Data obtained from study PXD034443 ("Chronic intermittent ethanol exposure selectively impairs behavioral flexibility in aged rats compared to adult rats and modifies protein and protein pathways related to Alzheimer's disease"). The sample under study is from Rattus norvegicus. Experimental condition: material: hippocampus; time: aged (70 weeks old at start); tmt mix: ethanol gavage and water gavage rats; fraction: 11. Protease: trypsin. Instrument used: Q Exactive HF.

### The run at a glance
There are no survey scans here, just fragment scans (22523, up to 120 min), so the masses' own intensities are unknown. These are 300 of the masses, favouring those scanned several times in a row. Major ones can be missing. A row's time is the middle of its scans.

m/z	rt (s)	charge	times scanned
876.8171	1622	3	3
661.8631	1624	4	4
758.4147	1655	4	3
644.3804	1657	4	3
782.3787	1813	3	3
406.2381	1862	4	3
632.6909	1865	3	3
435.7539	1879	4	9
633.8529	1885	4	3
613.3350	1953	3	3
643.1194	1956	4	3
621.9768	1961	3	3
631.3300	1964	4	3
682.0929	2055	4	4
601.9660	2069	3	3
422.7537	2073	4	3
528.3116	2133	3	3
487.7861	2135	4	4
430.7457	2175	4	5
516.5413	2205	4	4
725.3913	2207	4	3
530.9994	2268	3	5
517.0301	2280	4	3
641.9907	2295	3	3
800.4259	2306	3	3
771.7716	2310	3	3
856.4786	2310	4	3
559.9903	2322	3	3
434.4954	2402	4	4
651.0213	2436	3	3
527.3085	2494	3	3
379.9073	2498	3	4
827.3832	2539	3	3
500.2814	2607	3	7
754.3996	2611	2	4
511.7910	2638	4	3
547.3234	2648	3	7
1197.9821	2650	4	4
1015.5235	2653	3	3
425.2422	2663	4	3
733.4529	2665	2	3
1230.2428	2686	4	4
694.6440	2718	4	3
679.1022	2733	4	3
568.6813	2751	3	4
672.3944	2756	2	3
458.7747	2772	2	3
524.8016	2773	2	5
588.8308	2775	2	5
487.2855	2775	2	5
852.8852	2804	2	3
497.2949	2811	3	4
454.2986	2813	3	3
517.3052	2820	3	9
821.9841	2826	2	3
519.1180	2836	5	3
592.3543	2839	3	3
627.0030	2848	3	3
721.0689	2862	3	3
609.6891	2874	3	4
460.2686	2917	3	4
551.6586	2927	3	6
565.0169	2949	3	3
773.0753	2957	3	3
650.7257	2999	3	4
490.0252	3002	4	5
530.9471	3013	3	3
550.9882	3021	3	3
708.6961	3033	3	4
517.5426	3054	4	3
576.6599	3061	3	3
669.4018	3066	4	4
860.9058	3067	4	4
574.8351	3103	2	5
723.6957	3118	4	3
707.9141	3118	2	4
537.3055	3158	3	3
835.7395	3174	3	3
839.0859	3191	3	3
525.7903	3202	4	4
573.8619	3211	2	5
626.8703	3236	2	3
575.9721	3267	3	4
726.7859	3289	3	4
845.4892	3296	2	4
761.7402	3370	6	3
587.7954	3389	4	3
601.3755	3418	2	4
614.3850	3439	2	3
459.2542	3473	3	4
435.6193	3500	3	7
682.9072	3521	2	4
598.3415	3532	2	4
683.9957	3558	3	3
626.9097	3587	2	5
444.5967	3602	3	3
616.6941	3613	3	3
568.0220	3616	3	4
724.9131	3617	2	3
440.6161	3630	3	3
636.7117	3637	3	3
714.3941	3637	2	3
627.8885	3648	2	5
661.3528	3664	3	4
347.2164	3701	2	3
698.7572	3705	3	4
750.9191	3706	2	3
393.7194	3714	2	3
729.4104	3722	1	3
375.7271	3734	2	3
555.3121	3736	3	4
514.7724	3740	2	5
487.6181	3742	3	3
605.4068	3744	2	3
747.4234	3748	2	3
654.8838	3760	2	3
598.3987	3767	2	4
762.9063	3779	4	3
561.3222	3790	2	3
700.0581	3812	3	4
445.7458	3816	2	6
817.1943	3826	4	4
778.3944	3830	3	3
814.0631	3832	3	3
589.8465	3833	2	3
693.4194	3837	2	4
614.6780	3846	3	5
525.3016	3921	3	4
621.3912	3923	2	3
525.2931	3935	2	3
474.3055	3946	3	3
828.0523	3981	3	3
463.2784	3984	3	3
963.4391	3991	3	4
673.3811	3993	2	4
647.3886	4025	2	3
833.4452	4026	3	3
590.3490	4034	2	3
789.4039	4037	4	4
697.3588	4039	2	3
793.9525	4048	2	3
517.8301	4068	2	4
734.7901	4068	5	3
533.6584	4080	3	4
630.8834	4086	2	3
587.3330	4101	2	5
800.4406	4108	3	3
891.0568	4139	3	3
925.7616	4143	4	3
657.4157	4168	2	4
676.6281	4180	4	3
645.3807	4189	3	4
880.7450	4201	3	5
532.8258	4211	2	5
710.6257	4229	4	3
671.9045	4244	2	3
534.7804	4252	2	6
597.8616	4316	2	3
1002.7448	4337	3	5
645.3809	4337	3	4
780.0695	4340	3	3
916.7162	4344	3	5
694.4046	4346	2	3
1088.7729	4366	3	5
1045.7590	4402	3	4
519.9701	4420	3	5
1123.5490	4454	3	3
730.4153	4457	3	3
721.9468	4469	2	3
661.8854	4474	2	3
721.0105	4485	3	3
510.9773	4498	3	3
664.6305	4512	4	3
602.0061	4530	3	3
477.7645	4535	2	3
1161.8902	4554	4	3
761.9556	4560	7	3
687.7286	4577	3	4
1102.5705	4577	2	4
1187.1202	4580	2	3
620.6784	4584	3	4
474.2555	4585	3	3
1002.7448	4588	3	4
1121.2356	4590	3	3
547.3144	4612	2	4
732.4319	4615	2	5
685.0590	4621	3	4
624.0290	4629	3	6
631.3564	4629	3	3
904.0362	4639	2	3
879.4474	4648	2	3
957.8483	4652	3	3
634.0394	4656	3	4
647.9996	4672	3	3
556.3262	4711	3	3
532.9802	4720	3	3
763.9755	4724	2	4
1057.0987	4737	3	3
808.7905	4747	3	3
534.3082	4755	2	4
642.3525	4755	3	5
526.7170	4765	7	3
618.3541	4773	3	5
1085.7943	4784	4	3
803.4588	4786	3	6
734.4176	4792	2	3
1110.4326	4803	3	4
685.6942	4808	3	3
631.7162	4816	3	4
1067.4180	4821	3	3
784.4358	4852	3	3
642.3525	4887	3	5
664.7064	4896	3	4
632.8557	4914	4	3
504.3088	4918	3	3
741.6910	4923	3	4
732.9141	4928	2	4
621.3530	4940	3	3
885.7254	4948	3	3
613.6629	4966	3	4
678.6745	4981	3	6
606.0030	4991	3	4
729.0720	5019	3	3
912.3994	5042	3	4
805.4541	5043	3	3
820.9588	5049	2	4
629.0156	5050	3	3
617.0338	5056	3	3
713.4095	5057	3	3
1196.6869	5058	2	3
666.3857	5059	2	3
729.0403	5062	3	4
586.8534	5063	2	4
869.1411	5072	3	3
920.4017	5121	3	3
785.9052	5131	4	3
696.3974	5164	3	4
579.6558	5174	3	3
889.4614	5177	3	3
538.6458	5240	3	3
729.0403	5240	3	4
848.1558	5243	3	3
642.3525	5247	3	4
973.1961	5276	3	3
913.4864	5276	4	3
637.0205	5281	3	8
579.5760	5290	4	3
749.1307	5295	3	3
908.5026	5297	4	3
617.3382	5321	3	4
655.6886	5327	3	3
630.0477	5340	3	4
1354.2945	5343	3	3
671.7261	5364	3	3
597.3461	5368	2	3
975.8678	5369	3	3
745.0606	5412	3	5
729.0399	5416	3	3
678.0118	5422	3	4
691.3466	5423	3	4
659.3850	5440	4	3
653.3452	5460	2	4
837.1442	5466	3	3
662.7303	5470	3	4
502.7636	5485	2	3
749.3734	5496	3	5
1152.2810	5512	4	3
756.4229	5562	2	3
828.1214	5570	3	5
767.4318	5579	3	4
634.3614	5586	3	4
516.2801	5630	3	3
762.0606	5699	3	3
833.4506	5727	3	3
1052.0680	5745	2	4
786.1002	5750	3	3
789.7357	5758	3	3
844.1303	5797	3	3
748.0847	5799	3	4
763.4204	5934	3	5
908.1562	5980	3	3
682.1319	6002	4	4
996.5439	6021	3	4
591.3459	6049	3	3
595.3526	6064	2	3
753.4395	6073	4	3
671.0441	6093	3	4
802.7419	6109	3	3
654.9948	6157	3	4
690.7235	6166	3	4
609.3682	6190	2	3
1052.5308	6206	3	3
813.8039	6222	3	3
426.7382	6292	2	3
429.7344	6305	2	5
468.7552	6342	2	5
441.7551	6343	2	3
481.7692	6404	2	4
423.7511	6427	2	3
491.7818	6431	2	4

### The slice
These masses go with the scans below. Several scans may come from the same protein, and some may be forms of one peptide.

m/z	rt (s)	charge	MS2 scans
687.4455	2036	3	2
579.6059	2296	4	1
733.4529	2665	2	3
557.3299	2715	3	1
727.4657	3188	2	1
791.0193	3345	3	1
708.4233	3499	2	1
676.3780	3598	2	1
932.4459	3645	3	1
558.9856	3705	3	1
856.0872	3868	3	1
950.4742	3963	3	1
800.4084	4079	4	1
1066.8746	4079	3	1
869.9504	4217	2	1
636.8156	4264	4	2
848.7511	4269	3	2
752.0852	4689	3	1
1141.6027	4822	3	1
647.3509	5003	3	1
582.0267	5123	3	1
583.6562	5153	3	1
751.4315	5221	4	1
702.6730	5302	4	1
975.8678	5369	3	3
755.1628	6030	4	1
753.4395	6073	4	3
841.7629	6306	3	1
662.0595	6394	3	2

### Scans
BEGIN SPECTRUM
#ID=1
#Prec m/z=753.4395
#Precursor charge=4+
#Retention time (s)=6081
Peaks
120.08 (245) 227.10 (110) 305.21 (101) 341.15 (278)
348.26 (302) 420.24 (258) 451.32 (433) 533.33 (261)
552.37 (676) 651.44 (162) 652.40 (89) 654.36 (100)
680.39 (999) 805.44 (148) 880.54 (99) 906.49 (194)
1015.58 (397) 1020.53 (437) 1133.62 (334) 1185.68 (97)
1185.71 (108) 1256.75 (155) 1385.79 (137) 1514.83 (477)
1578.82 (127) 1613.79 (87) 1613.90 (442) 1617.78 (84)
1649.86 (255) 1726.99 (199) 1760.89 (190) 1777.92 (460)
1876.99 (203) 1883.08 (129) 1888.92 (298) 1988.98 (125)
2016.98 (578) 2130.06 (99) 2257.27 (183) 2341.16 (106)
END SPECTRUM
Candidates, best first:
  (tmtpro)-FSVDK(tmtpro)AEEVLVGLPLSSITEIR: very likely, 90%
Fragment ions: [(120.08, "immonium F"), (305.21, "tag ion"), (805.44, "y_7"), (1015.58, "y_9"), (1185.68, "y_11"), (1185.71, "b_5"), (1256.75, "b_6"), (1385.79, "b_7"), (1514.83, "b_8"), (1613.90, "b_9"), (1726.99, "b_10"), (1883.08, "b_12")]

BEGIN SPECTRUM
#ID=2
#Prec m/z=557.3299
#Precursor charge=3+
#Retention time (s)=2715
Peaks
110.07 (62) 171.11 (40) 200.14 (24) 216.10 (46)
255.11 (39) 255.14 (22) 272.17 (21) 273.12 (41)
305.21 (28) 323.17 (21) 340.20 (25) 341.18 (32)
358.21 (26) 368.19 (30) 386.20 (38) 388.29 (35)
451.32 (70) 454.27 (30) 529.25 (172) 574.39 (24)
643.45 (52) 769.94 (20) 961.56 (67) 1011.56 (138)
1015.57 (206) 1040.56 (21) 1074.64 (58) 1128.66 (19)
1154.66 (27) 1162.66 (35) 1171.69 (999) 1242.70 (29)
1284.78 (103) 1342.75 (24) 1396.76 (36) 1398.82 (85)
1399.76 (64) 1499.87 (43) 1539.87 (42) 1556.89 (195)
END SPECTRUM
Candidates, best first:
  IGTNLPLK(tmtpro)PC(cam)PR: near certain, 99%
Fragment ions: [(171.11, "b_2"), (216.10, "int TN"), (255.11, "int GTN-H2O"), (255.14, "y_2-NH3"), (272.17, "y_2"), (273.12, "int GTN"), (305.21, "tag ion"), (358.21, "a_4"), (368.19, "b_4-H2O"), (386.20, "b_4"), (529.25, "y_4"), (643.45, "int PLK(tmtpro)"), (769.94, "y_11-H2O++"), (961.56, "y_5"), (1074.64, "y_6"), (1154.66, "y_7-NH3"), (1171.69, "y_7"), (1284.78, "y_8"), (1398.82, "b_10"), (1499.87, "y_10"), (1539.87, "y_11-NH3"), (1556.89, "y_11")]

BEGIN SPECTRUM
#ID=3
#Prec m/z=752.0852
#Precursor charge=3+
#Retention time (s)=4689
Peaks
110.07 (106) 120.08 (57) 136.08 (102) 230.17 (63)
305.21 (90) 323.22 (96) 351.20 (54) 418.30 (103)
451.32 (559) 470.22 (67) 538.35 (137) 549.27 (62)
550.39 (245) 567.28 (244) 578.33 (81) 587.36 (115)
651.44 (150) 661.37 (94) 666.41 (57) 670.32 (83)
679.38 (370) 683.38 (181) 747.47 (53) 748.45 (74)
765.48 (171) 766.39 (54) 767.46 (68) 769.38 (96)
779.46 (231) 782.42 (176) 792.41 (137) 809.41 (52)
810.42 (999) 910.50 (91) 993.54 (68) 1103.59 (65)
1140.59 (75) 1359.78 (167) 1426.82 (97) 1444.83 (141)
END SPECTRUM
Candidates, best first:
  (tmtpro)-LC(cam)TMPPVGTDLNTVK(tmtpro): near certain, 99%
Fragment ions: [(305.21, "tag ion"), (351.20, "int PPVG"), (418.30, "b_1"), (451.32, "y_1"), (550.39, "y_2"), (567.28, "int PPVGTD"), (578.33, "b_2"), (651.44, "y_3"), (661.37, "b_3-H2O"), (679.38, "b_3"), (747.47, "y_4-H2O"), (748.45, "y_4-NH3"), (765.48, "y_4"), (782.42, "a_4"), (792.41, "b_4-H2O"), (810.42, "b_4"), (1103.59, "b_7"), (1426.82, "y_11-H2O"), (1444.83, "y_11")]

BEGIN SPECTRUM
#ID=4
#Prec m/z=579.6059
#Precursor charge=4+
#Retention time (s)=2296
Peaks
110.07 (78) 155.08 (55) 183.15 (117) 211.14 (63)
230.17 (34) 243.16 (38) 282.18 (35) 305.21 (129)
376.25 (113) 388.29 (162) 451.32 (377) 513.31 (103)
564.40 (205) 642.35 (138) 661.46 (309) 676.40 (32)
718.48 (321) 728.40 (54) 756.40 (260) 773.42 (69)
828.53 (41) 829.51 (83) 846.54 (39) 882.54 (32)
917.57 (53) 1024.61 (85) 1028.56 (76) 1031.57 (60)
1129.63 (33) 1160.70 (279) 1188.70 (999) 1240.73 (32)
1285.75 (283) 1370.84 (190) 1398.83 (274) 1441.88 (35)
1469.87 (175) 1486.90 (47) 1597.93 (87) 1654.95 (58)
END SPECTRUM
Candidates, best first:
  (tmtpro)-AHENK(tmtpro)PLAQGPLK(tmtpro): near certain, 99%
Fragment ions: [(110.07, "immonium H"), (155.08, "int GP"), (183.15, "int PL-CO"), (211.14, "int PL"), (282.18, "int PLA"), (305.21, "tag ion"), (376.25, "b_1"), (451.32, "y_1"), (513.31, "b_2"), (564.40, "y_2"), (642.35, "b_3"), (661.46, "y_3"), (676.40, "int ENK(tmtpro)"), (718.48, "y_4"), (728.40, "a_4"), (756.40, "b_4"), (829.51, "y_5-NH3"), (846.54, "y_5"), (917.57, "y_6"), (1160.70, "a_5"), (1188.70, "b_5"), (1285.75, "b_6"), (1370.84, "a_7"), (1398.83, "b_7"), (1441.88, "a_8"), (1469.87, "b_8"), (1597.93, "b_9"), (1654.95, "b_10")]

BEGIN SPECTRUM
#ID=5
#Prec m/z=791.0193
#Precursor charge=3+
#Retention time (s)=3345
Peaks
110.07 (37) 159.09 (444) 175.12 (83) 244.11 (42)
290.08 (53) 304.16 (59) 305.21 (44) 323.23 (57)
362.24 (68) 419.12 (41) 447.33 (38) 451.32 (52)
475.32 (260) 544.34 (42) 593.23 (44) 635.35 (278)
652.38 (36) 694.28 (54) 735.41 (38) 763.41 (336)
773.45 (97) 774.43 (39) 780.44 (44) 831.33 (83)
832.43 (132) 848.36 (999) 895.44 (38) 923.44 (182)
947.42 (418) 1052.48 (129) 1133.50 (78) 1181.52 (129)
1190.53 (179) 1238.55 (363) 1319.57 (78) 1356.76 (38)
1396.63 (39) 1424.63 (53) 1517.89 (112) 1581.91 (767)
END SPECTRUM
Candidates, best first:
  (tmtpro)-GIC(cam)QC(cam)EEGWVGPTC(cam)EER: near certain, 99%
Fragment ions: [(159.09, "immonium W"), (175.12, "y_1"), (244.11, "int GW"), (290.08, "int C(cam)E"), (304.16, "y_2"), (305.21, "tag ion"), (362.24, "b_1"), (419.12, "int C(cam)EE"), (447.33, "a_2"), (475.32, "b_2"), (593.23, "y_4"), (635.35, "b_3"), (694.28, "y_5"), (735.41, "a_4"), (763.41, "b_4"), (831.33, "y_7-NH3"), (848.36, "y_7"), (895.44, "a_5"), (923.44, "b_5"), (947.42, "y_8"), (1052.48, "b_6"), (1133.50, "y_9"), (1181.52, "b_7"), (1190.53, "y_10"), (1238.55, "b_8"), (1319.57, "y_11"), (1396.63, "a_9"), (1424.63, "b_9")]

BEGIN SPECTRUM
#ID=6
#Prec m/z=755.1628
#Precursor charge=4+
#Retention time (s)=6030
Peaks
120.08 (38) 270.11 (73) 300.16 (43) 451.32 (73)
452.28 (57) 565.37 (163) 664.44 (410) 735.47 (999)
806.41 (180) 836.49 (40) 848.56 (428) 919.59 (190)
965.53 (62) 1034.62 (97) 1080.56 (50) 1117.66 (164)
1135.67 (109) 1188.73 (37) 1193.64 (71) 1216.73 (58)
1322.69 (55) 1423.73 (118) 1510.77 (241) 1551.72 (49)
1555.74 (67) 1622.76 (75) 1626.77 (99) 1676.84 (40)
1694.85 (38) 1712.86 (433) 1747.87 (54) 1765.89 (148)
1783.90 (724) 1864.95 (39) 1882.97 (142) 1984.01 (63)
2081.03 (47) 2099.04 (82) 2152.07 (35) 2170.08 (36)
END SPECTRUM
Candidates, best first:
  (tmtpro)-FLVALADTVATTSTELDENRDK(tmtpro): near certain, 99%
Fragment ions: [(120.08, "immonium F"), (300.16, "int LAD"), (451.32, "y_1"), (452.28, "b_1"), (565.37, "b_2"), (664.44, "b_3"), (735.47, "b_4"), (806.41, "y_11++"), (836.49, "y_4"), (848.56, "b_5"), (919.59, "b_6"), (965.53, "y_5"), (1034.62, "b_7"), (1080.56, "y_6"), (1117.66, "b_8-H2O"), (1135.67, "b_8"), (1193.64, "y_7"), (1216.73, "b_9-H2O"), (1322.69, "y_8"), (1423.73, "y_9"), (1510.77, "y_10"), (1694.85, "y_12-H2O"), (1712.86, "y_12"), (1765.89, "y_13-H2O"), (1783.90, "y_13"), (1864.95, "y_14-H2O"), (1882.97, "y_14"), (1984.01, "y_15"), (2081.03, "y_16-H2O"), (2099.04, "y_16"), (2152.07, "y_17-H2O"), (2170.08, "y_17")]

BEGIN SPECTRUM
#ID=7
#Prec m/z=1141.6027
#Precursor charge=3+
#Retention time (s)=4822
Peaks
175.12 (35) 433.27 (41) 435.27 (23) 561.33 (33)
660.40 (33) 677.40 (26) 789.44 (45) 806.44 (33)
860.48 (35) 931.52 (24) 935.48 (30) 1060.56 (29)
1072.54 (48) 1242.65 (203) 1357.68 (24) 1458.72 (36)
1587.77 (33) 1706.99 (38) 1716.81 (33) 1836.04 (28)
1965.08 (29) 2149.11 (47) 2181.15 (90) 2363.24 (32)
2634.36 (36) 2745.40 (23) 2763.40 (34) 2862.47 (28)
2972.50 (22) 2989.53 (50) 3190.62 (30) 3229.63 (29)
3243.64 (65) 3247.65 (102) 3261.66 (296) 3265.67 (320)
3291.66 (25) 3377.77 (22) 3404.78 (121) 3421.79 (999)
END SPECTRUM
Candidates, best first:
  (tmtpro)-QQVEAAETIK(tmtpro)EETDGLHEELEFIR: near certain, 99%
Fragment ions: [(175.12, "y_1"), (433.27, "b_1"), (435.27, "y_3"), (561.33, "b_2"), (660.40, "b_3"), (677.40, "y_5"), (789.44, "b_4"), (806.44, "y_6"), (860.48, "b_5"), (931.52, "b_6"), (935.48, "y_7"), (1060.56, "b_7"), (1072.54, "y_8"), (1242.65, "y_10"), (1357.68, "y_11"), (1458.72, "y_12"), (1587.77, "y_13"), (1706.99, "b_10"), (1716.81, "y_14"), (1836.04, "b_11"), (1965.08, "b_12"), (2149.11, "y_15"), (2181.15, "b_14"), (2363.24, "y_17"), (2634.36, "y_20"), (2745.40, "y_21-H2O"), (2763.40, "y_21"), (2862.47, "y_22"), (2972.50, "y_23-H2O")]

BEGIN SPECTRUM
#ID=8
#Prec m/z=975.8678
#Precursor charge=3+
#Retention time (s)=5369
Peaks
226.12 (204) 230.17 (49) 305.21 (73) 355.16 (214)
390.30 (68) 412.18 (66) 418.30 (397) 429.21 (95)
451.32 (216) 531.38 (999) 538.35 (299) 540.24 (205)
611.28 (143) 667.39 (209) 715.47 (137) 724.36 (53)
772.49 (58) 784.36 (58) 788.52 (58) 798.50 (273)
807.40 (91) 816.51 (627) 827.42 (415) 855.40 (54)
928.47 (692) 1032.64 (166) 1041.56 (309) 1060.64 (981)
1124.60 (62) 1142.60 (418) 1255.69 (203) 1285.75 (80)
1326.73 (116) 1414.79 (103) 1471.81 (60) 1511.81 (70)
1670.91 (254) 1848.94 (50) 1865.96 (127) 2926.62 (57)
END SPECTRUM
Candidates, best first:
  (tmtpro)-IIPSTPFPQEGQALTLTC(cam)ESK(tmtpro): near certain, 99%
Fragment ions: [(226.12, "int PQ"), (305.21, "tag ion"), (355.16, "int PQE"), (390.30, "a_1"), (412.18, "int PQEG"), (418.30, "b_1"), (451.32, "y_1"), (531.38, "b_2"), (538.35, "y_2"), (540.24, "int PQEGQ"), (611.28, "int PQEGQA"), (667.39, "y_3"), (715.47, "b_4"), (788.52, "a_5"), (798.50, "b_5-H2O"), (816.51, "b_5"), (827.42, "y_4"), (928.47, "y_5"), (1032.64, "a_7"), (1041.56, "y_6"), (1060.64, "b_7"), (1124.60, "y_7-H2O"), (1142.60, "y_7"), (1255.69, "y_8"), (1285.75, "b_9"), (1326.73, "y_9"), (1414.79, "b_10"), (1471.81, "b_11"), (1511.81, "y_11"), (1670.91, "b_13"), (1848.94, "y_14-NH3"), (1865.96, "y_14")]

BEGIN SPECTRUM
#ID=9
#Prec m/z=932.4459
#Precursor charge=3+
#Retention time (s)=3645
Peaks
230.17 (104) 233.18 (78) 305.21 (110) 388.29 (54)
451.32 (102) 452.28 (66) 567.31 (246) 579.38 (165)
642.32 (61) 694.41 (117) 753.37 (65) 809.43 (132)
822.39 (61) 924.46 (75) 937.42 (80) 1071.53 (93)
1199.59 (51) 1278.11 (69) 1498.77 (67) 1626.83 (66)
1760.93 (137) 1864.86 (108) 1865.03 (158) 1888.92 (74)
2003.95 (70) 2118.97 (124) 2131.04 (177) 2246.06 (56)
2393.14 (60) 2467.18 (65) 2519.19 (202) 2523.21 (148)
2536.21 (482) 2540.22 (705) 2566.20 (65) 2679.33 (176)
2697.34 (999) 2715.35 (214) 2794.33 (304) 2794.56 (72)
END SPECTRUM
Candidates, best first:
  (tmtpro)-FDGES(ph)DK(tmtpro)EQFDDDQK(tmtpro): near certain, 98%
Fragment ions: [(305.21, "tag ion"), (451.32, "y_1"), (452.28, "b_1"), (567.31, "b_2"), (579.38, "y_2"), (694.41, "y_3"), (753.37, "b_4"), (809.43, "y_4"), (822.39, "b_5-H3PO4"), (924.46, "y_5"), (937.42, "b_6-H3PO4"), (1071.53, "y_6"), (1199.59, "y_7"), (1498.77, "b_8-H3PO4"), (1626.83, "b_9-H3PO4"), (1760.93, "y_9"), (1888.92, "b_11-H3PO4"), (2003.95, "b_12-H3PO4"), (2118.97, "b_13-H3PO4"), (2131.04, "y_13-H3PO4"), (2246.06, "y_14-H3PO4")]

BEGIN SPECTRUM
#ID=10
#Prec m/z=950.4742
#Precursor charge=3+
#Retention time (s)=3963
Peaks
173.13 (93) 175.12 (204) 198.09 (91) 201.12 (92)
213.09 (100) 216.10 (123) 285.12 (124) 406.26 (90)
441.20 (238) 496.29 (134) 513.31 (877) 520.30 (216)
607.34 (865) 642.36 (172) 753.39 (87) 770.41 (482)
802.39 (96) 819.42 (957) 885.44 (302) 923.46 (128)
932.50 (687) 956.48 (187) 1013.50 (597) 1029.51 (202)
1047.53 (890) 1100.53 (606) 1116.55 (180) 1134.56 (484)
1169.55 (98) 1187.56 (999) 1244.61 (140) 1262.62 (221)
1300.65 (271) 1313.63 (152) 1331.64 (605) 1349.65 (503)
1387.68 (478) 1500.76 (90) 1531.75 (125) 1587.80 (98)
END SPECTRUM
Candidates, best first:
  (tmtpro)-TNSPDLDSQSLSLSSGADQEPLQR: near certain, 99%
Fragment ions: [(173.13, "int SL-CO"), (175.12, "y_1"), (198.09, "int SQ-H2O"), (201.12, "int SL"), (213.09, "int PD"), (216.10, "int SQ"), (406.26, "b_1"), (441.20, "int PDLD"), (496.29, "y_4-NH3"), (513.31, "y_4"), (520.30, "b_2"), (607.34, "b_3"), (642.36, "y_5"), (753.39, "y_6-NH3"), (770.41, "y_6"), (802.39, "b_5-NH3"), (819.42, "b_5"), (885.44, "y_7"), (932.50, "b_6"), (956.48, "y_8"), (1013.50, "y_9"), (1029.51, "b_7-H2O"), (1047.53, "b_7"), (1100.53, "y_10"), (1116.55, "b_8-H2O"), (1134.56, "b_8"), (1169.55, "y_11-H2O"), (1187.56, "y_11"), (1244.61, "b_9-H2O"), (1262.62, "b_9"), (1300.65, "y_12"), (1331.64, "b_10-H2O"), (1349.65, "b_10"), (1387.68, "y_13"), (1500.76, "y_14"), (1531.75, "b_12-H2O"), (1587.80, "y_15")]

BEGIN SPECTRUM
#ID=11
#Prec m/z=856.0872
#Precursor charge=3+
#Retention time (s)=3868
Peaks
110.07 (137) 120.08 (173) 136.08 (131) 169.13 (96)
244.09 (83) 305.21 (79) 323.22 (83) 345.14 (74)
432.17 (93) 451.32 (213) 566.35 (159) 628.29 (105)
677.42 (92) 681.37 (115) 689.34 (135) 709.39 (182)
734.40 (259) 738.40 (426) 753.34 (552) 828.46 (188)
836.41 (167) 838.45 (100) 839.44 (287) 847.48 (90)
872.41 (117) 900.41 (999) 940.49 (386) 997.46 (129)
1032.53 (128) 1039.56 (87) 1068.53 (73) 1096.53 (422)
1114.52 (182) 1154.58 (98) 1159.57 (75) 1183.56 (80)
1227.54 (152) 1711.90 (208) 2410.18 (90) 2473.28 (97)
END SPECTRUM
Candidates, best first:
  (tmtpro)-DM(ox)ADFPVSTQDVTTGDDK(tmtpro): near certain, 99%
Fragment ions: [(120.08, "immonium F"), (244.09, "int QD"), (305.21, "tag ion"), (345.14, "int TQD"), (432.17, "int STQD"), (451.32, "y_1"), (566.35, "y_2"), (628.29, "int PVSTQD"), (681.37, "y_3"), (689.34, "b_4-CH4SO"), (738.40, "y_4"), (753.34, "b_4"), (836.41, "b_5-CH4SO"), (839.44, "y_5"), (872.41, "a_5"), (900.41, "b_5"), (940.49, "y_6"), (997.46, "b_6"), (1032.53, "b_7-CH4SO"), (1039.56, "y_7"), (1068.53, "a_7"), (1096.53, "b_7"), (1154.58, "y_8"), (1183.56, "b_8")]

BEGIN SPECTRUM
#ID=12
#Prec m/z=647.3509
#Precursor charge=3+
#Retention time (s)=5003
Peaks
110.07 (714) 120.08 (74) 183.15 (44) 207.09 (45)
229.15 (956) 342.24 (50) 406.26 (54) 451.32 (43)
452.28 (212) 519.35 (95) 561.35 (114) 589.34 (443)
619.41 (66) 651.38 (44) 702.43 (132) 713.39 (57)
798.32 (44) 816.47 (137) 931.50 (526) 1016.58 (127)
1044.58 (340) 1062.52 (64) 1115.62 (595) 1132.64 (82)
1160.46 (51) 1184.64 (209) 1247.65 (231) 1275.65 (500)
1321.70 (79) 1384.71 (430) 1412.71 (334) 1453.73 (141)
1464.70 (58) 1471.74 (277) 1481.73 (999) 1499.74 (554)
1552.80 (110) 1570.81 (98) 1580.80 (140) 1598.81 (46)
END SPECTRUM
Candidates, best first:
  (tmtpro)-FHLNDLAC(cam)HSVLPL: near certain, 99%
Fragment ions: [(110.07, "immonium H"), (120.08, "immonium F"), (229.15, "y_2"), (342.24, "y_3"), (452.28, "b_1"), (561.35, "a_2"), (589.34, "b_2"), (702.43, "b_3"), (816.47, "b_4"), (931.50, "b_5"), (1016.58, "a_6"), (1044.58, "b_6"), (1115.62, "b_7"), (1247.65, "a_8"), (1275.65, "b_8"), (1384.71, "a_9"), (1412.71, "b_9"), (1471.74, "y_13-NH3"), (1481.73, "b_10-H2O"), (1499.74, "b_10"), (1570.81, "a_11"), (1580.80, "b_11-H2O"), (1598.81, "b_11")]

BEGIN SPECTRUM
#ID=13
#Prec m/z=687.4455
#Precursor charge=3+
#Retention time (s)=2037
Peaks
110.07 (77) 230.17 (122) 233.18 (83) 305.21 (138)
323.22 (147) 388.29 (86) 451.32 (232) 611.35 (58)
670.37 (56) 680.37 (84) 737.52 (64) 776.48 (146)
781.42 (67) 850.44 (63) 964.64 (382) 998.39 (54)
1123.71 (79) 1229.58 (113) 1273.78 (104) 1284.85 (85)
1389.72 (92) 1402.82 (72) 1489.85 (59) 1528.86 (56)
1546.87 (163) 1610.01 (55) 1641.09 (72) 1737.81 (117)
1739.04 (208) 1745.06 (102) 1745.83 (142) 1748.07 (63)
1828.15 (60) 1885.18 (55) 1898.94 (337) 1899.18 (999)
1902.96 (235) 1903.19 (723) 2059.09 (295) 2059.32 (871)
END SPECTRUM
Candidates, best first:
  (tmtpro)-DK(tmtpro)K(tmtpro)PEVK(tmtpro): toss-up, 60%
Fragment ions: [(305.21, "tag ion"), (451.32, "y_1"), (776.48, "y_4"), (1284.85, "b_3"), (1610.01, "b_6"), (1641.09, "y_6")]

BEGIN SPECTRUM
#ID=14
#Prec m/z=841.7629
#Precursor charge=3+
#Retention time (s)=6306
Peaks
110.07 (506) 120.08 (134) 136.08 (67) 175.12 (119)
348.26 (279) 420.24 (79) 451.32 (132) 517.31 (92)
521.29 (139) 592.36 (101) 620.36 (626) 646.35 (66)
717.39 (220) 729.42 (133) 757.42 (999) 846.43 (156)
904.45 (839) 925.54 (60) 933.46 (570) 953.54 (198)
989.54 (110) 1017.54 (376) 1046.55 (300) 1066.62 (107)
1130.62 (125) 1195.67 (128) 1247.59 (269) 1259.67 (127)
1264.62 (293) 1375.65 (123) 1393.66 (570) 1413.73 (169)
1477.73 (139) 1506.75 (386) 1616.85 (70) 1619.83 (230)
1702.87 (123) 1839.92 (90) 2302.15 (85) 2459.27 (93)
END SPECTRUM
Candidates, best first:
  (tmtpro)-DTVHM(ox)LLEW(diox)LSEAEQTLR: very likely, 90%
Fragment ions: [(110.07, "immonium H"), (175.12, "y_1"), (420.24, "b_1"), (517.31, "y_4"), (521.29, "b_2"), (592.36, "a_3"), (620.36, "b_3"), (646.35, "y_5"), (717.39, "y_6"), (729.42, "a_4"), (757.42, "b_4"), (846.43, "y_7"), (904.45, "b_5"), (933.46, "y_8"), (953.54, "b_6-CH4SO"), (989.54, "a_6"), (1017.54, "b_6"), (1046.55, "y_9"), (1066.62, "b_7-CH4SO"), (1130.62, "b_7"), (1195.67, "b_8-CH4SO"), (1247.59, "y_10-NH3"), (1259.67, "b_8"), (1264.62, "y_10"), (1375.65, "y_11-H2O"), (1393.66, "y_11"), (1413.73, "b_9-CH4SO"), (1477.73, "b_9"), (1506.75, "y_12"), (1619.83, "y_13"), (1702.87, "y_14-CH4SO"), (1839.92, "y_15-CH4SO")]

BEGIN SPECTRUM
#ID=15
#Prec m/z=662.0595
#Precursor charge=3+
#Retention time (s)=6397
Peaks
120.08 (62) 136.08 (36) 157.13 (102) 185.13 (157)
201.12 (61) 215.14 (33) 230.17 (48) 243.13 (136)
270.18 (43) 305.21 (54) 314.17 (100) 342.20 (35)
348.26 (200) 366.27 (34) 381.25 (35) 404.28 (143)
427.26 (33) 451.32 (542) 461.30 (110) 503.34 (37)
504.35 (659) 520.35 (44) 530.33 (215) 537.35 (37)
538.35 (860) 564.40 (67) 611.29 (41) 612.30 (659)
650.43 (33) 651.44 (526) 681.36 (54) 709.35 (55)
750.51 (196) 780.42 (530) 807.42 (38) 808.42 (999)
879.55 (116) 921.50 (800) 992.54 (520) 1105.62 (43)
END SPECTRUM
Candidates, best first:
  (tmtpro)-VGC(triox)PVLALEVLSK(tmtpro): very likely, 90%
Fragment ions: [(157.13, "int LA-CO"), (185.13, "int LA"), (201.12, "int LS"), (215.14, "int LE-CO"), (243.13, "int LE"), (305.21, "tag ion"), (314.17, "int ALE"), (342.20, "int LEV"), (381.25, "int PVLA"), (404.28, "b_1"), (427.26, "int LALE"), (451.32, "y_1"), (461.30, "b_2"), (520.35, "y_2-H2O"), (538.35, "y_2"), (612.30, "b_3"), (651.44, "y_3"), (681.36, "a_4"), (709.35, "b_4"), (750.51, "y_4"), (780.42, "a_5"), (808.42, "b_5"), (879.55, "y_5"), (921.50, "b_6"), (992.54, "b_7"), (1105.62, "b_8")]

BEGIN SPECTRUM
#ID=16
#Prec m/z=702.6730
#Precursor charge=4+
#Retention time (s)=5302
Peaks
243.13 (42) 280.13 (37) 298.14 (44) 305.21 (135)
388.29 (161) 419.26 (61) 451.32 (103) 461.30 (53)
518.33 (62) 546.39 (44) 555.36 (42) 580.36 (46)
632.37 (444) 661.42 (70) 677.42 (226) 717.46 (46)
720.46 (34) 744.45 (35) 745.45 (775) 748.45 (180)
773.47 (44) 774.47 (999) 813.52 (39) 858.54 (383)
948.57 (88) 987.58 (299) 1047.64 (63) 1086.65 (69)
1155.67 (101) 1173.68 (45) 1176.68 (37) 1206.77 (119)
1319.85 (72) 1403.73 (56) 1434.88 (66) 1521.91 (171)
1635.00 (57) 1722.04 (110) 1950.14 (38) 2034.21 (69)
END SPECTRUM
Candidates, best first:
  (tmtpro)-NVNLIEVSLSDLK(tmtpro)PPEK(tmtpro): near certain, 99%
Fragment ions: [(243.13, "int IE"), (305.21, "tag ion"), (419.26, "b_1"), (451.32, "y_1"), (518.33, "b_2"), (546.39, "int LK(tmtpro)"), (580.36, "y_2"), (632.37, "b_3"), (661.42, "int DLK(tmtpro)"), (677.42, "y_3"), (717.46, "a_4"), (745.45, "b_4"), (748.45, "int SDLK(tmtpro)"), (774.47, "y_4"), (858.54, "b_5"), (987.58, "b_6"), (1086.65, "b_7"), (1155.67, "b_8-H2O"), (1173.68, "b_8"), (1206.77, "y_5"), (1319.85, "y_6"), (1434.88, "y_7"), (1521.91, "y_8"), (1635.00, "y_9"), (1722.04, "y_10"), (1950.14, "y_12"), (2034.21, "b_13")]

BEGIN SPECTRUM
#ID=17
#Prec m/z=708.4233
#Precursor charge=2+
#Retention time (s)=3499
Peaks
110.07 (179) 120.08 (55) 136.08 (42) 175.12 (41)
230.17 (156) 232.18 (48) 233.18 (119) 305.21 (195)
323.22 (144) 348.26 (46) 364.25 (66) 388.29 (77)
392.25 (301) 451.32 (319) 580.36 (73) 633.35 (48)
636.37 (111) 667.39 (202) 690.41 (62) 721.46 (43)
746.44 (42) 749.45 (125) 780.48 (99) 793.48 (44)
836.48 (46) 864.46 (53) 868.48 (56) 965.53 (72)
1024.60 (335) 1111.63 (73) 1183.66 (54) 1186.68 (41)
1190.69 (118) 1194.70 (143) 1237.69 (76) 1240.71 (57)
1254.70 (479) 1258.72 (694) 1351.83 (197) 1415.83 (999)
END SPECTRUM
Candidates, best first:
  (tmtpro)-SPFLSEK(tmtpro): near certain, 99%
Fragment ions: [(120.08, "immonium F"), (305.21, "tag ion"), (364.25, "a_1"), (392.25, "b_1"), (451.32, "y_1"), (580.36, "y_2"), (636.37, "b_3"), (667.39, "y_3"), (721.46, "a_4"), (749.45, "b_4"), (780.48, "y_4"), (836.48, "b_5"), (965.53, "b_6"), (1024.60, "y_6"), (1415.83, "p")]

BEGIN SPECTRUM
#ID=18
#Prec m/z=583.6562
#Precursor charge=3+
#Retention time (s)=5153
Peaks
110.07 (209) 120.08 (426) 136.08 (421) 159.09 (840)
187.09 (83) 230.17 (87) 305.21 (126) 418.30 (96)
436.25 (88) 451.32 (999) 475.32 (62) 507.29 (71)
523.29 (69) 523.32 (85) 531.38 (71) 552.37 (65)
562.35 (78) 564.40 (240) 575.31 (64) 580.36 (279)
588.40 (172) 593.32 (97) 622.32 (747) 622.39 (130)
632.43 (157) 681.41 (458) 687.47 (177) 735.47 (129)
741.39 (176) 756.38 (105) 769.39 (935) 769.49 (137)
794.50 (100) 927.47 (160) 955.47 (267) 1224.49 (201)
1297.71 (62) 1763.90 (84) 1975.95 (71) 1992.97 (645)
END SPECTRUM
Candidates, best first:
  (tmtpro)-MADFWLTEK(tmtpro): near certain, 99%
Fragment ions: [(120.08, "immonium F"), (159.09, "immonium W"), (305.21, "tag ion"), (436.25, "b_1"), (451.32, "y_1"), (507.29, "b_2"), (562.35, "y_2-H2O"), (580.36, "y_2"), (622.32, "b_3"), (681.41, "y_3"), (741.39, "a_4"), (769.39, "b_4"), (794.50, "y_4"), (927.47, "a_5"), (955.47, "b_5")]

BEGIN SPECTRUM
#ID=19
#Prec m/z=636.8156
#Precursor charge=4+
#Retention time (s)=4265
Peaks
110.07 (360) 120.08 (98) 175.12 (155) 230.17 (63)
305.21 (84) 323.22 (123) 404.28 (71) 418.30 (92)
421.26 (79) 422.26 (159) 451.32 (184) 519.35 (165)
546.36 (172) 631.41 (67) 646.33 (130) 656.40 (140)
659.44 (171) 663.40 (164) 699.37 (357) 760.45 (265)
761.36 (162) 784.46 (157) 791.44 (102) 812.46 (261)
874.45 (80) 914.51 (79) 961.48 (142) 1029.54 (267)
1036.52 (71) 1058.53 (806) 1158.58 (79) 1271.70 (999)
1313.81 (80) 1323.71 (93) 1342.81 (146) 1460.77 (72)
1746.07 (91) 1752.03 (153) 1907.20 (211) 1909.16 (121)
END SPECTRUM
Candidates, best first:
  (tmtpro)-AAHDLMDIEGEPSLDC(cam)TPIR: very likely, 90%
Fragment ions: [(110.07, "immonium H"), (175.12, "y_1"), (305.21, "tag ion"), (646.33, "y_5"), (699.37, "b_4"), (761.36, "y_6"), (784.46, "a_5"), (812.46, "b_5"), (874.45, "y_7"), (961.48, "y_8"), (1058.53, "b_7")]

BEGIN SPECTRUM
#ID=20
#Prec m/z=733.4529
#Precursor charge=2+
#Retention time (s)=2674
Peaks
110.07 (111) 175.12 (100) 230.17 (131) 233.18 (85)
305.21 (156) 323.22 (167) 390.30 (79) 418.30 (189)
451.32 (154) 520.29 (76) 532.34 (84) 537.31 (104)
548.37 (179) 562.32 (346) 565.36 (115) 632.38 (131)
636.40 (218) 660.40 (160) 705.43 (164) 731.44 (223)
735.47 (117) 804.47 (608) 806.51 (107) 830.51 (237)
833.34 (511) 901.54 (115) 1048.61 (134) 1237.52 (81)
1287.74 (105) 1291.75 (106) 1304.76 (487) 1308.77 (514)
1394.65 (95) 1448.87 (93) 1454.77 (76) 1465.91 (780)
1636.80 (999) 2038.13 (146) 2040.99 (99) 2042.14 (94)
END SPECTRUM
Candidates, best first:
  (tmtpro)-LNQAVANK(tmtpro): near certain, 99%
Fragment ions: [(305.21, "tag ion"), (390.30, "a_1"), (418.30, "b_1"), (451.32, "y_1"), (532.34, "b_2"), (565.36, "y_2"), (636.40, "y_3"), (660.40, "b_3"), (731.44, "b_4"), (735.47, "y_4"), (806.51, "y_5"), (830.51, "b_5"), (901.54, "b_6"), (1048.61, "y_7"), (1465.91, "p")]

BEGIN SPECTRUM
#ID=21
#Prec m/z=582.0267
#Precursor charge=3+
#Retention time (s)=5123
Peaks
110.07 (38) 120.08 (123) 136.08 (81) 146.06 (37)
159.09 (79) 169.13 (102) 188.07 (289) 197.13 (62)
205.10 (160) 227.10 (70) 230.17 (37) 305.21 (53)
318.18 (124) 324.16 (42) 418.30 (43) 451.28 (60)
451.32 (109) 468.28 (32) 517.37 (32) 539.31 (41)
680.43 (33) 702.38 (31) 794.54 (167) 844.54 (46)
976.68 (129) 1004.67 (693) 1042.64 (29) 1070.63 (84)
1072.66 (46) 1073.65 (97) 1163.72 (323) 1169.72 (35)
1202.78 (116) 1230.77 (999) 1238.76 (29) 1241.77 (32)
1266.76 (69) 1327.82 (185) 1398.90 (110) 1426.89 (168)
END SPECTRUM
Candidates, best first:
  (tmtpro)-GK(tmtpro)PLPEPVLW: near certain, 99%
Fragment ions: [(159.09, "immonium W"), (169.13, "int PV-CO"), (197.13, "int PV"), (205.10, "y_1"), (227.10, "int PE"), (305.21, "tag ion"), (318.18, "y_2"), (324.16, "int PEP"), (794.54, "b_2"), (976.68, "a_4"), (1004.67, "b_4"), (1202.78, "a_6"), (1230.77, "b_6"), (1327.82, "b_7"), (1398.90, "a_8"), (1426.89, "b_8")]

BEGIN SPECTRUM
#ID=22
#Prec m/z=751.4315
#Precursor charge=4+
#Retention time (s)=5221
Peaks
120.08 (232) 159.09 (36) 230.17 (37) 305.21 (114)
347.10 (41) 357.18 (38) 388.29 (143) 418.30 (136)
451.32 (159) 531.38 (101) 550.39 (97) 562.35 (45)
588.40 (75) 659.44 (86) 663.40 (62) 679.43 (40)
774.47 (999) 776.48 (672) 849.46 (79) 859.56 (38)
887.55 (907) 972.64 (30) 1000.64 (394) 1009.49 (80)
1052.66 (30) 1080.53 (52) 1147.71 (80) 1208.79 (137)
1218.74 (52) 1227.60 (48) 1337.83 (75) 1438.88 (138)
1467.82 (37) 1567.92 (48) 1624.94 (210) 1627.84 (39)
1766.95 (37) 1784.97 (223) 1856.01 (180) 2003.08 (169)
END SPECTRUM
Candidates, best first:
  (tmtpro)-ILGADLIFAC(cam)GETEK(tmtpro)PEVK(tmtpro): near certain, 99%
Fragment ions: [(120.08, "immonium F"), (305.21, "tag ion"), (347.10, "int C(cam)GE"), (357.18, "int LGAD"), (418.30, "b_1"), (451.32, "y_1"), (531.38, "b_2"), (550.39, "y_2"), (562.35, "int EK(tmtpro)"), (588.40, "b_3"), (659.44, "b_4"), (663.40, "int TEK(tmtpro)"), (679.43, "y_3"), (774.47, "b_5"), (776.48, "y_4"), (859.56, "a_6"), (887.55, "b_6"), (972.64, "a_7"), (1000.64, "b_7"), (1147.71, "b_8"), (1208.79, "y_5"), (1218.74, "b_9"), (1337.83, "y_6"), (1438.88, "y_7"), (1567.92, "y_8"), (1624.94, "y_9"), (1766.95, "y_10-H2O"), (1784.97, "y_10"), (1856.01, "y_11"), (2003.08, "y_12")]

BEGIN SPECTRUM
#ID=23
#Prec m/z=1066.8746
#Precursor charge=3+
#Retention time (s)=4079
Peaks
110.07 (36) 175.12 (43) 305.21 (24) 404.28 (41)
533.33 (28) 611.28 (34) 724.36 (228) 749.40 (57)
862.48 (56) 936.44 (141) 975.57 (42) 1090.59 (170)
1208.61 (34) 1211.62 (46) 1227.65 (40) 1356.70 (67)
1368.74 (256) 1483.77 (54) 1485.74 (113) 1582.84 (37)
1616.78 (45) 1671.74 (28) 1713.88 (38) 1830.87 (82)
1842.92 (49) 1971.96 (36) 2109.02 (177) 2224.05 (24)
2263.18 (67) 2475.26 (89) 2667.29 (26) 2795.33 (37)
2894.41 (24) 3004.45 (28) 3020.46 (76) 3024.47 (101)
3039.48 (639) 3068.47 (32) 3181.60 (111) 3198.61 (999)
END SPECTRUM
Candidates, best first:
  (tmtpro)-VESELLDHEEMVDK(tmtpro)PDIGSYER: near certain, 99%
Fragment ions: [(110.07, "immonium H"), (175.12, "y_1"), (305.21, "tag ion"), (404.28, "b_1"), (533.33, "b_2"), (611.28, "y_5"), (724.36, "y_6"), (749.40, "b_4"), (862.48, "b_5"), (936.44, "y_8"), (975.57, "b_6"), (1090.59, "b_7"), (1227.65, "b_8"), (1356.70, "b_9"), (1368.74, "y_9"), (1483.77, "y_10"), (1485.74, "b_10"), (1582.84, "y_11"), (1616.78, "b_11"), (1713.88, "y_12"), (1830.87, "b_13"), (1842.92, "y_13"), (1971.96, "y_14"), (2109.02, "y_15"), (2224.05, "y_16"), (2263.18, "b_14"), (2475.26, "b_16"), (2795.33, "y_21"), (3024.47, "b_21"), (3198.61, "p")]

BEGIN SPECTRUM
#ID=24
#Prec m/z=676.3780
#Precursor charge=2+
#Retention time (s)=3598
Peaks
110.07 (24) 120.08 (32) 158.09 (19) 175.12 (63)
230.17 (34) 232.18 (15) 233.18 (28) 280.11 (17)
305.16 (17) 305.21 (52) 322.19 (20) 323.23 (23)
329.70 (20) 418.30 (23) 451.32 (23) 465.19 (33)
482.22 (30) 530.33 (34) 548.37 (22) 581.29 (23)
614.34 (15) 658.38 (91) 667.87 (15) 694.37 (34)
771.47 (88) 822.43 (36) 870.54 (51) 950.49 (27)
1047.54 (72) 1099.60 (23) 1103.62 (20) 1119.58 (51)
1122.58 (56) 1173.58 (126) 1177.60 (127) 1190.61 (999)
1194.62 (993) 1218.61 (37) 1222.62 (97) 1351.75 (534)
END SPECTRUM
Candidates, best first:
  (tmtpro)-PQQLVC(cam)FR: near certain, 99%
Fragment ions: [(120.08, "immonium F"), (158.09, "y_1-NH3"), (175.12, "y_1"), (305.16, "y_2-NH3"), (305.21, "tag ion"), (322.19, "y_2"), (465.19, "y_3-NH3"), (482.22, "y_3"), (530.33, "b_2"), (581.29, "y_4"), (658.38, "b_3"), (667.87, "p-NH3++"), (694.37, "y_5"), (771.47, "b_4"), (822.43, "y_6"), (870.54, "b_5"), (950.49, "y_7"), (1351.75, "p")]

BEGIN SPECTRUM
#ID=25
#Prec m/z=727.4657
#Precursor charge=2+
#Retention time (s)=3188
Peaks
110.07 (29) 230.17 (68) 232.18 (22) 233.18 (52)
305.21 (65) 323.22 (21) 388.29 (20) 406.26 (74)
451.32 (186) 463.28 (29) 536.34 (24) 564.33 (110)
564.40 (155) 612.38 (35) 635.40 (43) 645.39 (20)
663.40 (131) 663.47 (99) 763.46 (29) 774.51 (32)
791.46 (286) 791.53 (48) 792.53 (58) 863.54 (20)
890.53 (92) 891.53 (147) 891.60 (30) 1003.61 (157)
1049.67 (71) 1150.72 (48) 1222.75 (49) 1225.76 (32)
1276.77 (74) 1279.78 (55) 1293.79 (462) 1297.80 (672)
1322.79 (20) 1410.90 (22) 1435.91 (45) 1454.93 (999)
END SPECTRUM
Candidates, best first:
  (tmtpro)-TGTVQVLK(tmtpro): near certain, 99%
Fragment ions: [(305.21, "tag ion"), (406.26, "b_1"), (451.32, "y_1"), (463.28, "b_2"), (536.34, "a_3"), (564.33, "b_3"), (564.40, "y_2"), (635.40, "a_4"), (645.39, "b_4-H2O"), (663.40, "b_4"), (663.47, "y_3"), (763.46, "a_5"), (774.51, "y_4-NH3"), (791.46, "b_5"), (791.53, "y_4"), (890.53, "b_6"), (1003.61, "b_7")]

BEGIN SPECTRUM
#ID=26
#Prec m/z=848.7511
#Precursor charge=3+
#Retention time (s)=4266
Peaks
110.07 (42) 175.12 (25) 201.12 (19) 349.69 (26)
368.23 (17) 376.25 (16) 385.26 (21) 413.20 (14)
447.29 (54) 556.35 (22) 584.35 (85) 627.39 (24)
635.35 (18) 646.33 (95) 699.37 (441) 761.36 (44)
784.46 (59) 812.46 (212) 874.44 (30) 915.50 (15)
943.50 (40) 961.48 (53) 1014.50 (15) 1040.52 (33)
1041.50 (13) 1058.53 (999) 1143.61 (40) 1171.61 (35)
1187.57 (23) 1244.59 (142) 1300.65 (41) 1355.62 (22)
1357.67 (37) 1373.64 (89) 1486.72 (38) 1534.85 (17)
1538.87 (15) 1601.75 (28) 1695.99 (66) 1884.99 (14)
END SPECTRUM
Same neutral mass as scan 19, in a different charge state and at about the same time. Shared peaks include scan 19's b_4, b_5, b_7, y_1, y_5, y_6, y_7 and y_8.
Candidates, best first:
  (tmtpro)-AAHDLMDIEGEPSLDC(cam)TPIR: near certain, 99%
Fragment ions: [(110.07, "immonium H"), (175.12, "y_1"), (201.12, "int SL"), (368.23, "y_3-NH3"), (376.25, "b_1"), (385.26, "y_3"), (413.20, "int PSLD"), (447.29, "b_2"), (556.35, "a_3"), (584.35, "b_3"), (646.33, "y_5"), (699.37, "b_4"), (761.36, "y_6"), (784.46, "a_5"), (812.46, "b_5"), (874.44, "y_7"), (915.50, "a_6"), (943.50, "b_6"), (961.48, "y_8"), (1040.52, "b_7-H2O"), (1041.50, "y_9-NH3"), (1058.53, "b_7"), (1143.61, "a_8"), (1171.61, "b_8"), (1187.57, "y_10"), (1244.59, "y_11"), (1300.65, "b_9"), (1355.62, "y_12-H2O"), (1357.67, "b_10"), (1373.64, "y_12"), (1486.72, "b_11"), (1601.75, "y_14")]

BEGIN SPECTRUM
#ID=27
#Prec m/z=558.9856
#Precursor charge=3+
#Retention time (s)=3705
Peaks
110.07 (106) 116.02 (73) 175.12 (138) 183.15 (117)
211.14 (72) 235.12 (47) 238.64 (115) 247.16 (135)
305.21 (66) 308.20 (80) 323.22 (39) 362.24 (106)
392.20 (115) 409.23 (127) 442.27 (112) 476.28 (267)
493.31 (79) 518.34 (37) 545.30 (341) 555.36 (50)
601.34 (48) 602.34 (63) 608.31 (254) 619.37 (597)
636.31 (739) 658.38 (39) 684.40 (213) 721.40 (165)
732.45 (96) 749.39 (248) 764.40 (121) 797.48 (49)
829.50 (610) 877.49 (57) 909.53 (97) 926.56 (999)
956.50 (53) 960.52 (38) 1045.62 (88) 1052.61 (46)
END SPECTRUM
Candidates, best first:
  (tmtpro)-GNC(cam)LPPLPLPHR: near certain, 99%
Fragment ions: [(110.07, "immonium H"), (175.12, "y_1"), (183.15, "int LP-CO"), (211.14, "int LP"), (235.12, "int PH"), (305.21, "tag ion"), (308.20, "int LPP"), (362.24, "b_1"), (392.20, "y_3-NH3"), (409.23, "y_3"), (476.28, "b_2"), (518.34, "int PPLPL"), (602.34, "y_5-NH3"), (608.31, "a_3"), (619.37, "y_5"), (636.31, "b_3"), (721.40, "a_4"), (732.45, "y_6"), (749.39, "b_4"), (829.50, "y_7"), (909.53, "y_8-NH3"), (926.56, "y_8")]

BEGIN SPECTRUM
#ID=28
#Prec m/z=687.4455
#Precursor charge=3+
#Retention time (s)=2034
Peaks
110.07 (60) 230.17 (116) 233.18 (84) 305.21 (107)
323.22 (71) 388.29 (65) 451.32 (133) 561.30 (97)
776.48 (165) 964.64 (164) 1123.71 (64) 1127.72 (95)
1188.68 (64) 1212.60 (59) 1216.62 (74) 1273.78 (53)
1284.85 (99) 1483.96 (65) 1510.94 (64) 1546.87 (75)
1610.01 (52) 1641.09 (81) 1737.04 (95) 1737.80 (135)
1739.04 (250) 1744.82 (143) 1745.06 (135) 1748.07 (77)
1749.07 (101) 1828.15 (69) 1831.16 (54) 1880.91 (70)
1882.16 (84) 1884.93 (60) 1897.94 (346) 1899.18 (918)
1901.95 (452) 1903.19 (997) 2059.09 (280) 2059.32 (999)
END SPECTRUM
Candidates, best first:
  (tmtpro)-DK(tmtpro)K(tmtpro)PEVK(tmtpro): very likely, 90%
Fragment ions: [(305.21, "tag ion"), (451.32, "y_1"), (776.48, "y_4"), (1284.85, "b_3"), (1510.94, "b_5"), (1610.01, "b_6"), (1641.09, "y_6")]

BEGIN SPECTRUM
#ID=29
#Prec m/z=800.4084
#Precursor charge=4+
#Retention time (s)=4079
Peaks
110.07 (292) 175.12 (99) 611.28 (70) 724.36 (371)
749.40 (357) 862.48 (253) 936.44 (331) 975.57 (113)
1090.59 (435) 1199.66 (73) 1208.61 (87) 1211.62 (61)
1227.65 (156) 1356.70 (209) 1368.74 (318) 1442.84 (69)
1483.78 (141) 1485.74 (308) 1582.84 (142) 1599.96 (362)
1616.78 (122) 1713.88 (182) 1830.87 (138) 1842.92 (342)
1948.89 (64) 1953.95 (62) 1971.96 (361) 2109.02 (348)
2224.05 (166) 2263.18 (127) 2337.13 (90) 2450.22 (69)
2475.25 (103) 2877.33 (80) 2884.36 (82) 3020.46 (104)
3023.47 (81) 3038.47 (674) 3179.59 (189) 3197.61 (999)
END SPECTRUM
Same neutral mass as scan 23, in a different charge state and at about the same time. The peaks in common include scan 23's y_9, y_10, y_11, y_12, y_13, y_14, y_15 and y_16.
Candidates, best first:
  (tmtpro)-VESELLDHEEMVDK(tmtpro)PDIGSYER: near certain, 99%
Fragment ions: [(110.07, "immonium H"), (175.12, "y_1"), (611.28, "y_5"), (724.36, "y_6"), (749.40, "b_4"), (862.48, "b_5"), (936.44, "y_8"), (975.57, "b_6"), (1090.59, "b_7"), (1199.66, "a_8"), (1227.65, "b_8"), (1356.70, "b_9"), (1368.74, "y_9"), (1483.78, "y_10"), (1485.74, "b_10"), (1582.84, "y_11"), (1616.78, "b_11"), (1713.88, "y_12"), (1830.87, "b_13"), (1842.92, "y_13"), (1953.95, "y_14-H2O"), (1971.96, "y_14"), (2109.02, "y_15"), (2224.05, "y_16"), (2263.18, "b_14"), (2337.13, "y_17"), (2450.22, "y_18"), (2475.25, "b_16")]

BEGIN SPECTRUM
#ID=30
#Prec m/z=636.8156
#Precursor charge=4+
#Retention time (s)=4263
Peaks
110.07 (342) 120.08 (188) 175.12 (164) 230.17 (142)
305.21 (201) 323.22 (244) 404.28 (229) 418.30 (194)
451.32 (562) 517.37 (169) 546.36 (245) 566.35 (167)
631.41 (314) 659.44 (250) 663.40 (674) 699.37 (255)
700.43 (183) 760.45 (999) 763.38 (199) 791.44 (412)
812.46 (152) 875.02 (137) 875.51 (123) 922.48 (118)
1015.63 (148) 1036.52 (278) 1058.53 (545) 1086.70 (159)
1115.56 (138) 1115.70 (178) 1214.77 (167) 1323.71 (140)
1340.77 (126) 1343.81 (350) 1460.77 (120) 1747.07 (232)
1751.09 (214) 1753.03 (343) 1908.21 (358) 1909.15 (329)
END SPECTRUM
The same precursor as scan 19 and at about the same time. Shared peaks include scan 19's b_4, b_5, b_7 and y_1.
Candidates, best first:
  (tmtpro)-AAHDLMDIEGEPSLDC(cam)TPIR: toss-up, 60%
Fragment ions: [(110.07, "immonium H"), (175.12, "y_1"), (305.21, "tag ion"), (566.35, "b_3-H2O"), (699.37, "b_4"), (812.46, "b_5"), (1058.53, "b_7")]

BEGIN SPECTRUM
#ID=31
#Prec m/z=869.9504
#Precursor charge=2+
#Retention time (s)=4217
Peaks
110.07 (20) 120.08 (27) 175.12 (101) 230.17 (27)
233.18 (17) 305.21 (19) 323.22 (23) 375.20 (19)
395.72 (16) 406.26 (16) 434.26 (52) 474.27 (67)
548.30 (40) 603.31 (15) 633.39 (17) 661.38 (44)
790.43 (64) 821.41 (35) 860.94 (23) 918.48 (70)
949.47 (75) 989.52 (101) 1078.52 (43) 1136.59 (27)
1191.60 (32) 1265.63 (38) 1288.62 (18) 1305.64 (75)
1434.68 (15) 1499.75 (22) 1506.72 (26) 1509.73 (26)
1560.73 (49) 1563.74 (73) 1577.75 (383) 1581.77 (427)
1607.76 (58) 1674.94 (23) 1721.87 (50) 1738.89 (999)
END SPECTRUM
Candidates, best first:
  (tmtpro)-ENLEQAFEVAER: near certain, 99%
Fragment ions: [(120.08, "immonium F"), (175.12, "y_1"), (305.21, "tag ion"), (375.20, "y_3"), (406.26, "a_1"), (434.26, "b_1"), (474.27, "y_4"), (548.30, "b_2"), (603.31, "y_5"), (633.39, "a_3"), (661.38, "b_3"), (790.43, "b_4"), (821.41, "y_7"), (860.94, "p-H2O++"), (918.48, "b_5"), (949.47, "y_8"), (989.52, "b_6"), (1078.52, "y_9"), (1136.59, "b_7"), (1191.60, "y_10"), (1265.63, "b_8"), (1288.62, "y_11-NH3"), (1305.64, "y_11"), (1738.89, "p")]

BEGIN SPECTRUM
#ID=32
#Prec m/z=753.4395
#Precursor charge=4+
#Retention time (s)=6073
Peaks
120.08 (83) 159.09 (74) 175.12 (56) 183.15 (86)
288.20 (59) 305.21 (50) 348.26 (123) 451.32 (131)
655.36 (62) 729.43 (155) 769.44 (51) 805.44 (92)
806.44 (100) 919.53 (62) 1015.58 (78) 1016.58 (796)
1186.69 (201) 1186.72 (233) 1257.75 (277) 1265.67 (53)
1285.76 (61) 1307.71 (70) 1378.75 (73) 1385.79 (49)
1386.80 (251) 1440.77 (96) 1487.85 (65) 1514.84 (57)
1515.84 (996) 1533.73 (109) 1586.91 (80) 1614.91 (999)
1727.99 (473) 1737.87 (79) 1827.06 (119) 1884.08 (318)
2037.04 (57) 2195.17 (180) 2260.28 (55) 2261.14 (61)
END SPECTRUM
The same precursor as scan 1 and at about the same time. The peaks in common include scan 1's b_7, b_8, y_7 and y_9.
Candidates, best first:
  (tmtpro)-FSVDK(tmtpro)AEEVLVGLPLSSITEIR: very likely, 90%
Fragment ions: [(120.08, "immonium F"), (175.12, "y_1"), (288.20, "y_2"), (305.21, "tag ion"), (805.44, "y_7"), (1015.58, "y_9"), (1385.79, "b_7"), (1514.84, "b_8")]

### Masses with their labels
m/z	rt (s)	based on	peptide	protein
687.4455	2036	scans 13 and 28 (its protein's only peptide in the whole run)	(tmtpro)-DK(tmtpro)K(tmtpro)PEVK(tmtpro)	Lmod1 (rests on one peptide)
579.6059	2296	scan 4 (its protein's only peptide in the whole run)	(tmtpro)-AHENK(tmtpro)PLAQGPLK(tmtpro)	Nt5c1a (rests on one peptide)
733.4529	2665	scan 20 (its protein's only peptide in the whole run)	(tmtpro)-LNQAVANK(tmtpro)	Dstyk (rests on one peptide)
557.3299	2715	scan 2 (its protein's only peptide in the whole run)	IGTNLPLK(tmtpro)PC(cam)PR	Mtfr1l (rests on one peptide)
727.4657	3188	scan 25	(tmtpro)-TGTVQVLK(tmtpro)	Macf1
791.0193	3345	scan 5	(tmtpro)-GIC(cam)QC(cam)EEGWVGPTC(cam)EER	Tenm1
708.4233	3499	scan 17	(tmtpro)-SPFLSEK(tmtpro)	Tenm1
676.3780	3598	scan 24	(tmtpro)-PQQLVC(cam)FR	Dmxl2
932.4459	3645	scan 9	(tmtpro)-FDGES(ph)DK(tmtpro)EQFDDDQK(tmtpro)	Camsap2
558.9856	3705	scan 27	(tmtpro)-GNC(cam)LPPLPLPHR	Mrpl17
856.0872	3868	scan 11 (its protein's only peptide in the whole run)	(tmtpro)-DM(ox)ADFPVSTQDVTTGDDK(tmtpro)	Reps2 (rests on one peptide)
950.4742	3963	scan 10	(tmtpro)-TNSPDLDSQSLSLSSGADQEPLQR	Ablim2
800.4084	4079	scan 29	(tmtpro)-VESELLDHEEMVDK(tmtpro)PDIGSYER	Dmxl2
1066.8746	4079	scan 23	(tmtpro)-VESELLDHEEMVDK(tmtpro)PDIGSYER	Dmxl2
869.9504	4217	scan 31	(tmtpro)-ENLEQAFEVAER	Macf1
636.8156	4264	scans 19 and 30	(tmtpro)-AAHDLMDIEGEPSLDC(cam)TPIR	Macf1
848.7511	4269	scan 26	(tmtpro)-AAHDLMDIEGEPSLDC(cam)TPIR	Macf1
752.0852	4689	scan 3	(tmtpro)-LC(cam)TMPPVGTDLNTVK(tmtpro)	Macf1
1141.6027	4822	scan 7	(tmtpro)-QQVEAAETIK(tmtpro)EETDGLHEELEFIR	Macf1
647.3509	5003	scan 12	(tmtpro)-FHLNDLAC(cam)HSVLPL	Dmxl2
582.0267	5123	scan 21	(tmtpro)-GK(tmtpro)PLPEPVLW	Cadm2
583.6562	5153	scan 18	(tmtpro)-MADFWLTEK(tmtpro)	Mrpl17
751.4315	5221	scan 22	(tmtpro)-ILGADLIFAC(cam)GETEK(tmtpro)PEVK(tmtpro)	Macf1
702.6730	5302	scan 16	(tmtpro)-NVNLIEVSLSDLK(tmtpro)PPEK(tmtpro)	Camsap2
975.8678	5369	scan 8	(tmtpro)-IIPSTPFPQEGQALTLTC(cam)ESK(tmtpro)	Cadm2
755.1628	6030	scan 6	(tmtpro)-FLVALADTVATTSTELDENRDK(tmtpro)	Dmxl2
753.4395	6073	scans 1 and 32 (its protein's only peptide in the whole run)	(tmtpro)-FSVDK(tmtpro)AEEVLVGLPLSSITEIR	Snap47 (rests on one peptide)
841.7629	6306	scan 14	(tmtpro)-DTVHM(ox)LLEW(diox)LSEAEQTLR	Macf1
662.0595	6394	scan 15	(tmtpro)-VGC(triox)PVLALEVLSK(tmtpro)	Dmxl2

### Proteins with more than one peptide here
- Scans 3, 7, 14, 19, 22, 25, 26 and 31: 7 peptides of Microtubule-actin cross-linking factor 1 (Macf1, D3ZHV2). These scans cover residues 253-264, 1997-2016, 4084-4126, 4178-4192, 4757-4764 and 4818-4835 of its 5430 residues. Scan 30 may belong here too.
- Scans 5 and 17: 2 peptides of Teneurin transmembrane protein 1 (Tenm1, A0ABK0LR19). These scans cover residues 707-723 and 941-947 of its 2761 residues.
- Scans 6, 12, 15, 23, 24 and 29: 5 peptides of Dmx-like 2 (Dmxl2, F1M3W5). These scans cover residues 651-664, 1534-1555, 1896-1908, 2102-2123 and 2815-2822 of its 3056 residues.
- Scans 8 and 21: 2 peptides of Cell adhesion molecule 2 (Cadm2, Q1WIM2). These scans cover residues 231-261 of its 435 residues.
- Scans 9 and 16: 2 peptides of Calmodulin-regulated spectrin-associated protein 2 (Camsap2, D4AEC2). These scans cover residues 1101-1117 and 1125-1139 of its 1470 residues.
- Scans 18 and 27: 2 peptides of Large ribosomal subunit protein bL17m (Mrpl17, Q6PDW6). These scans cover residues 75-83 and 128-139 of its 176 residues.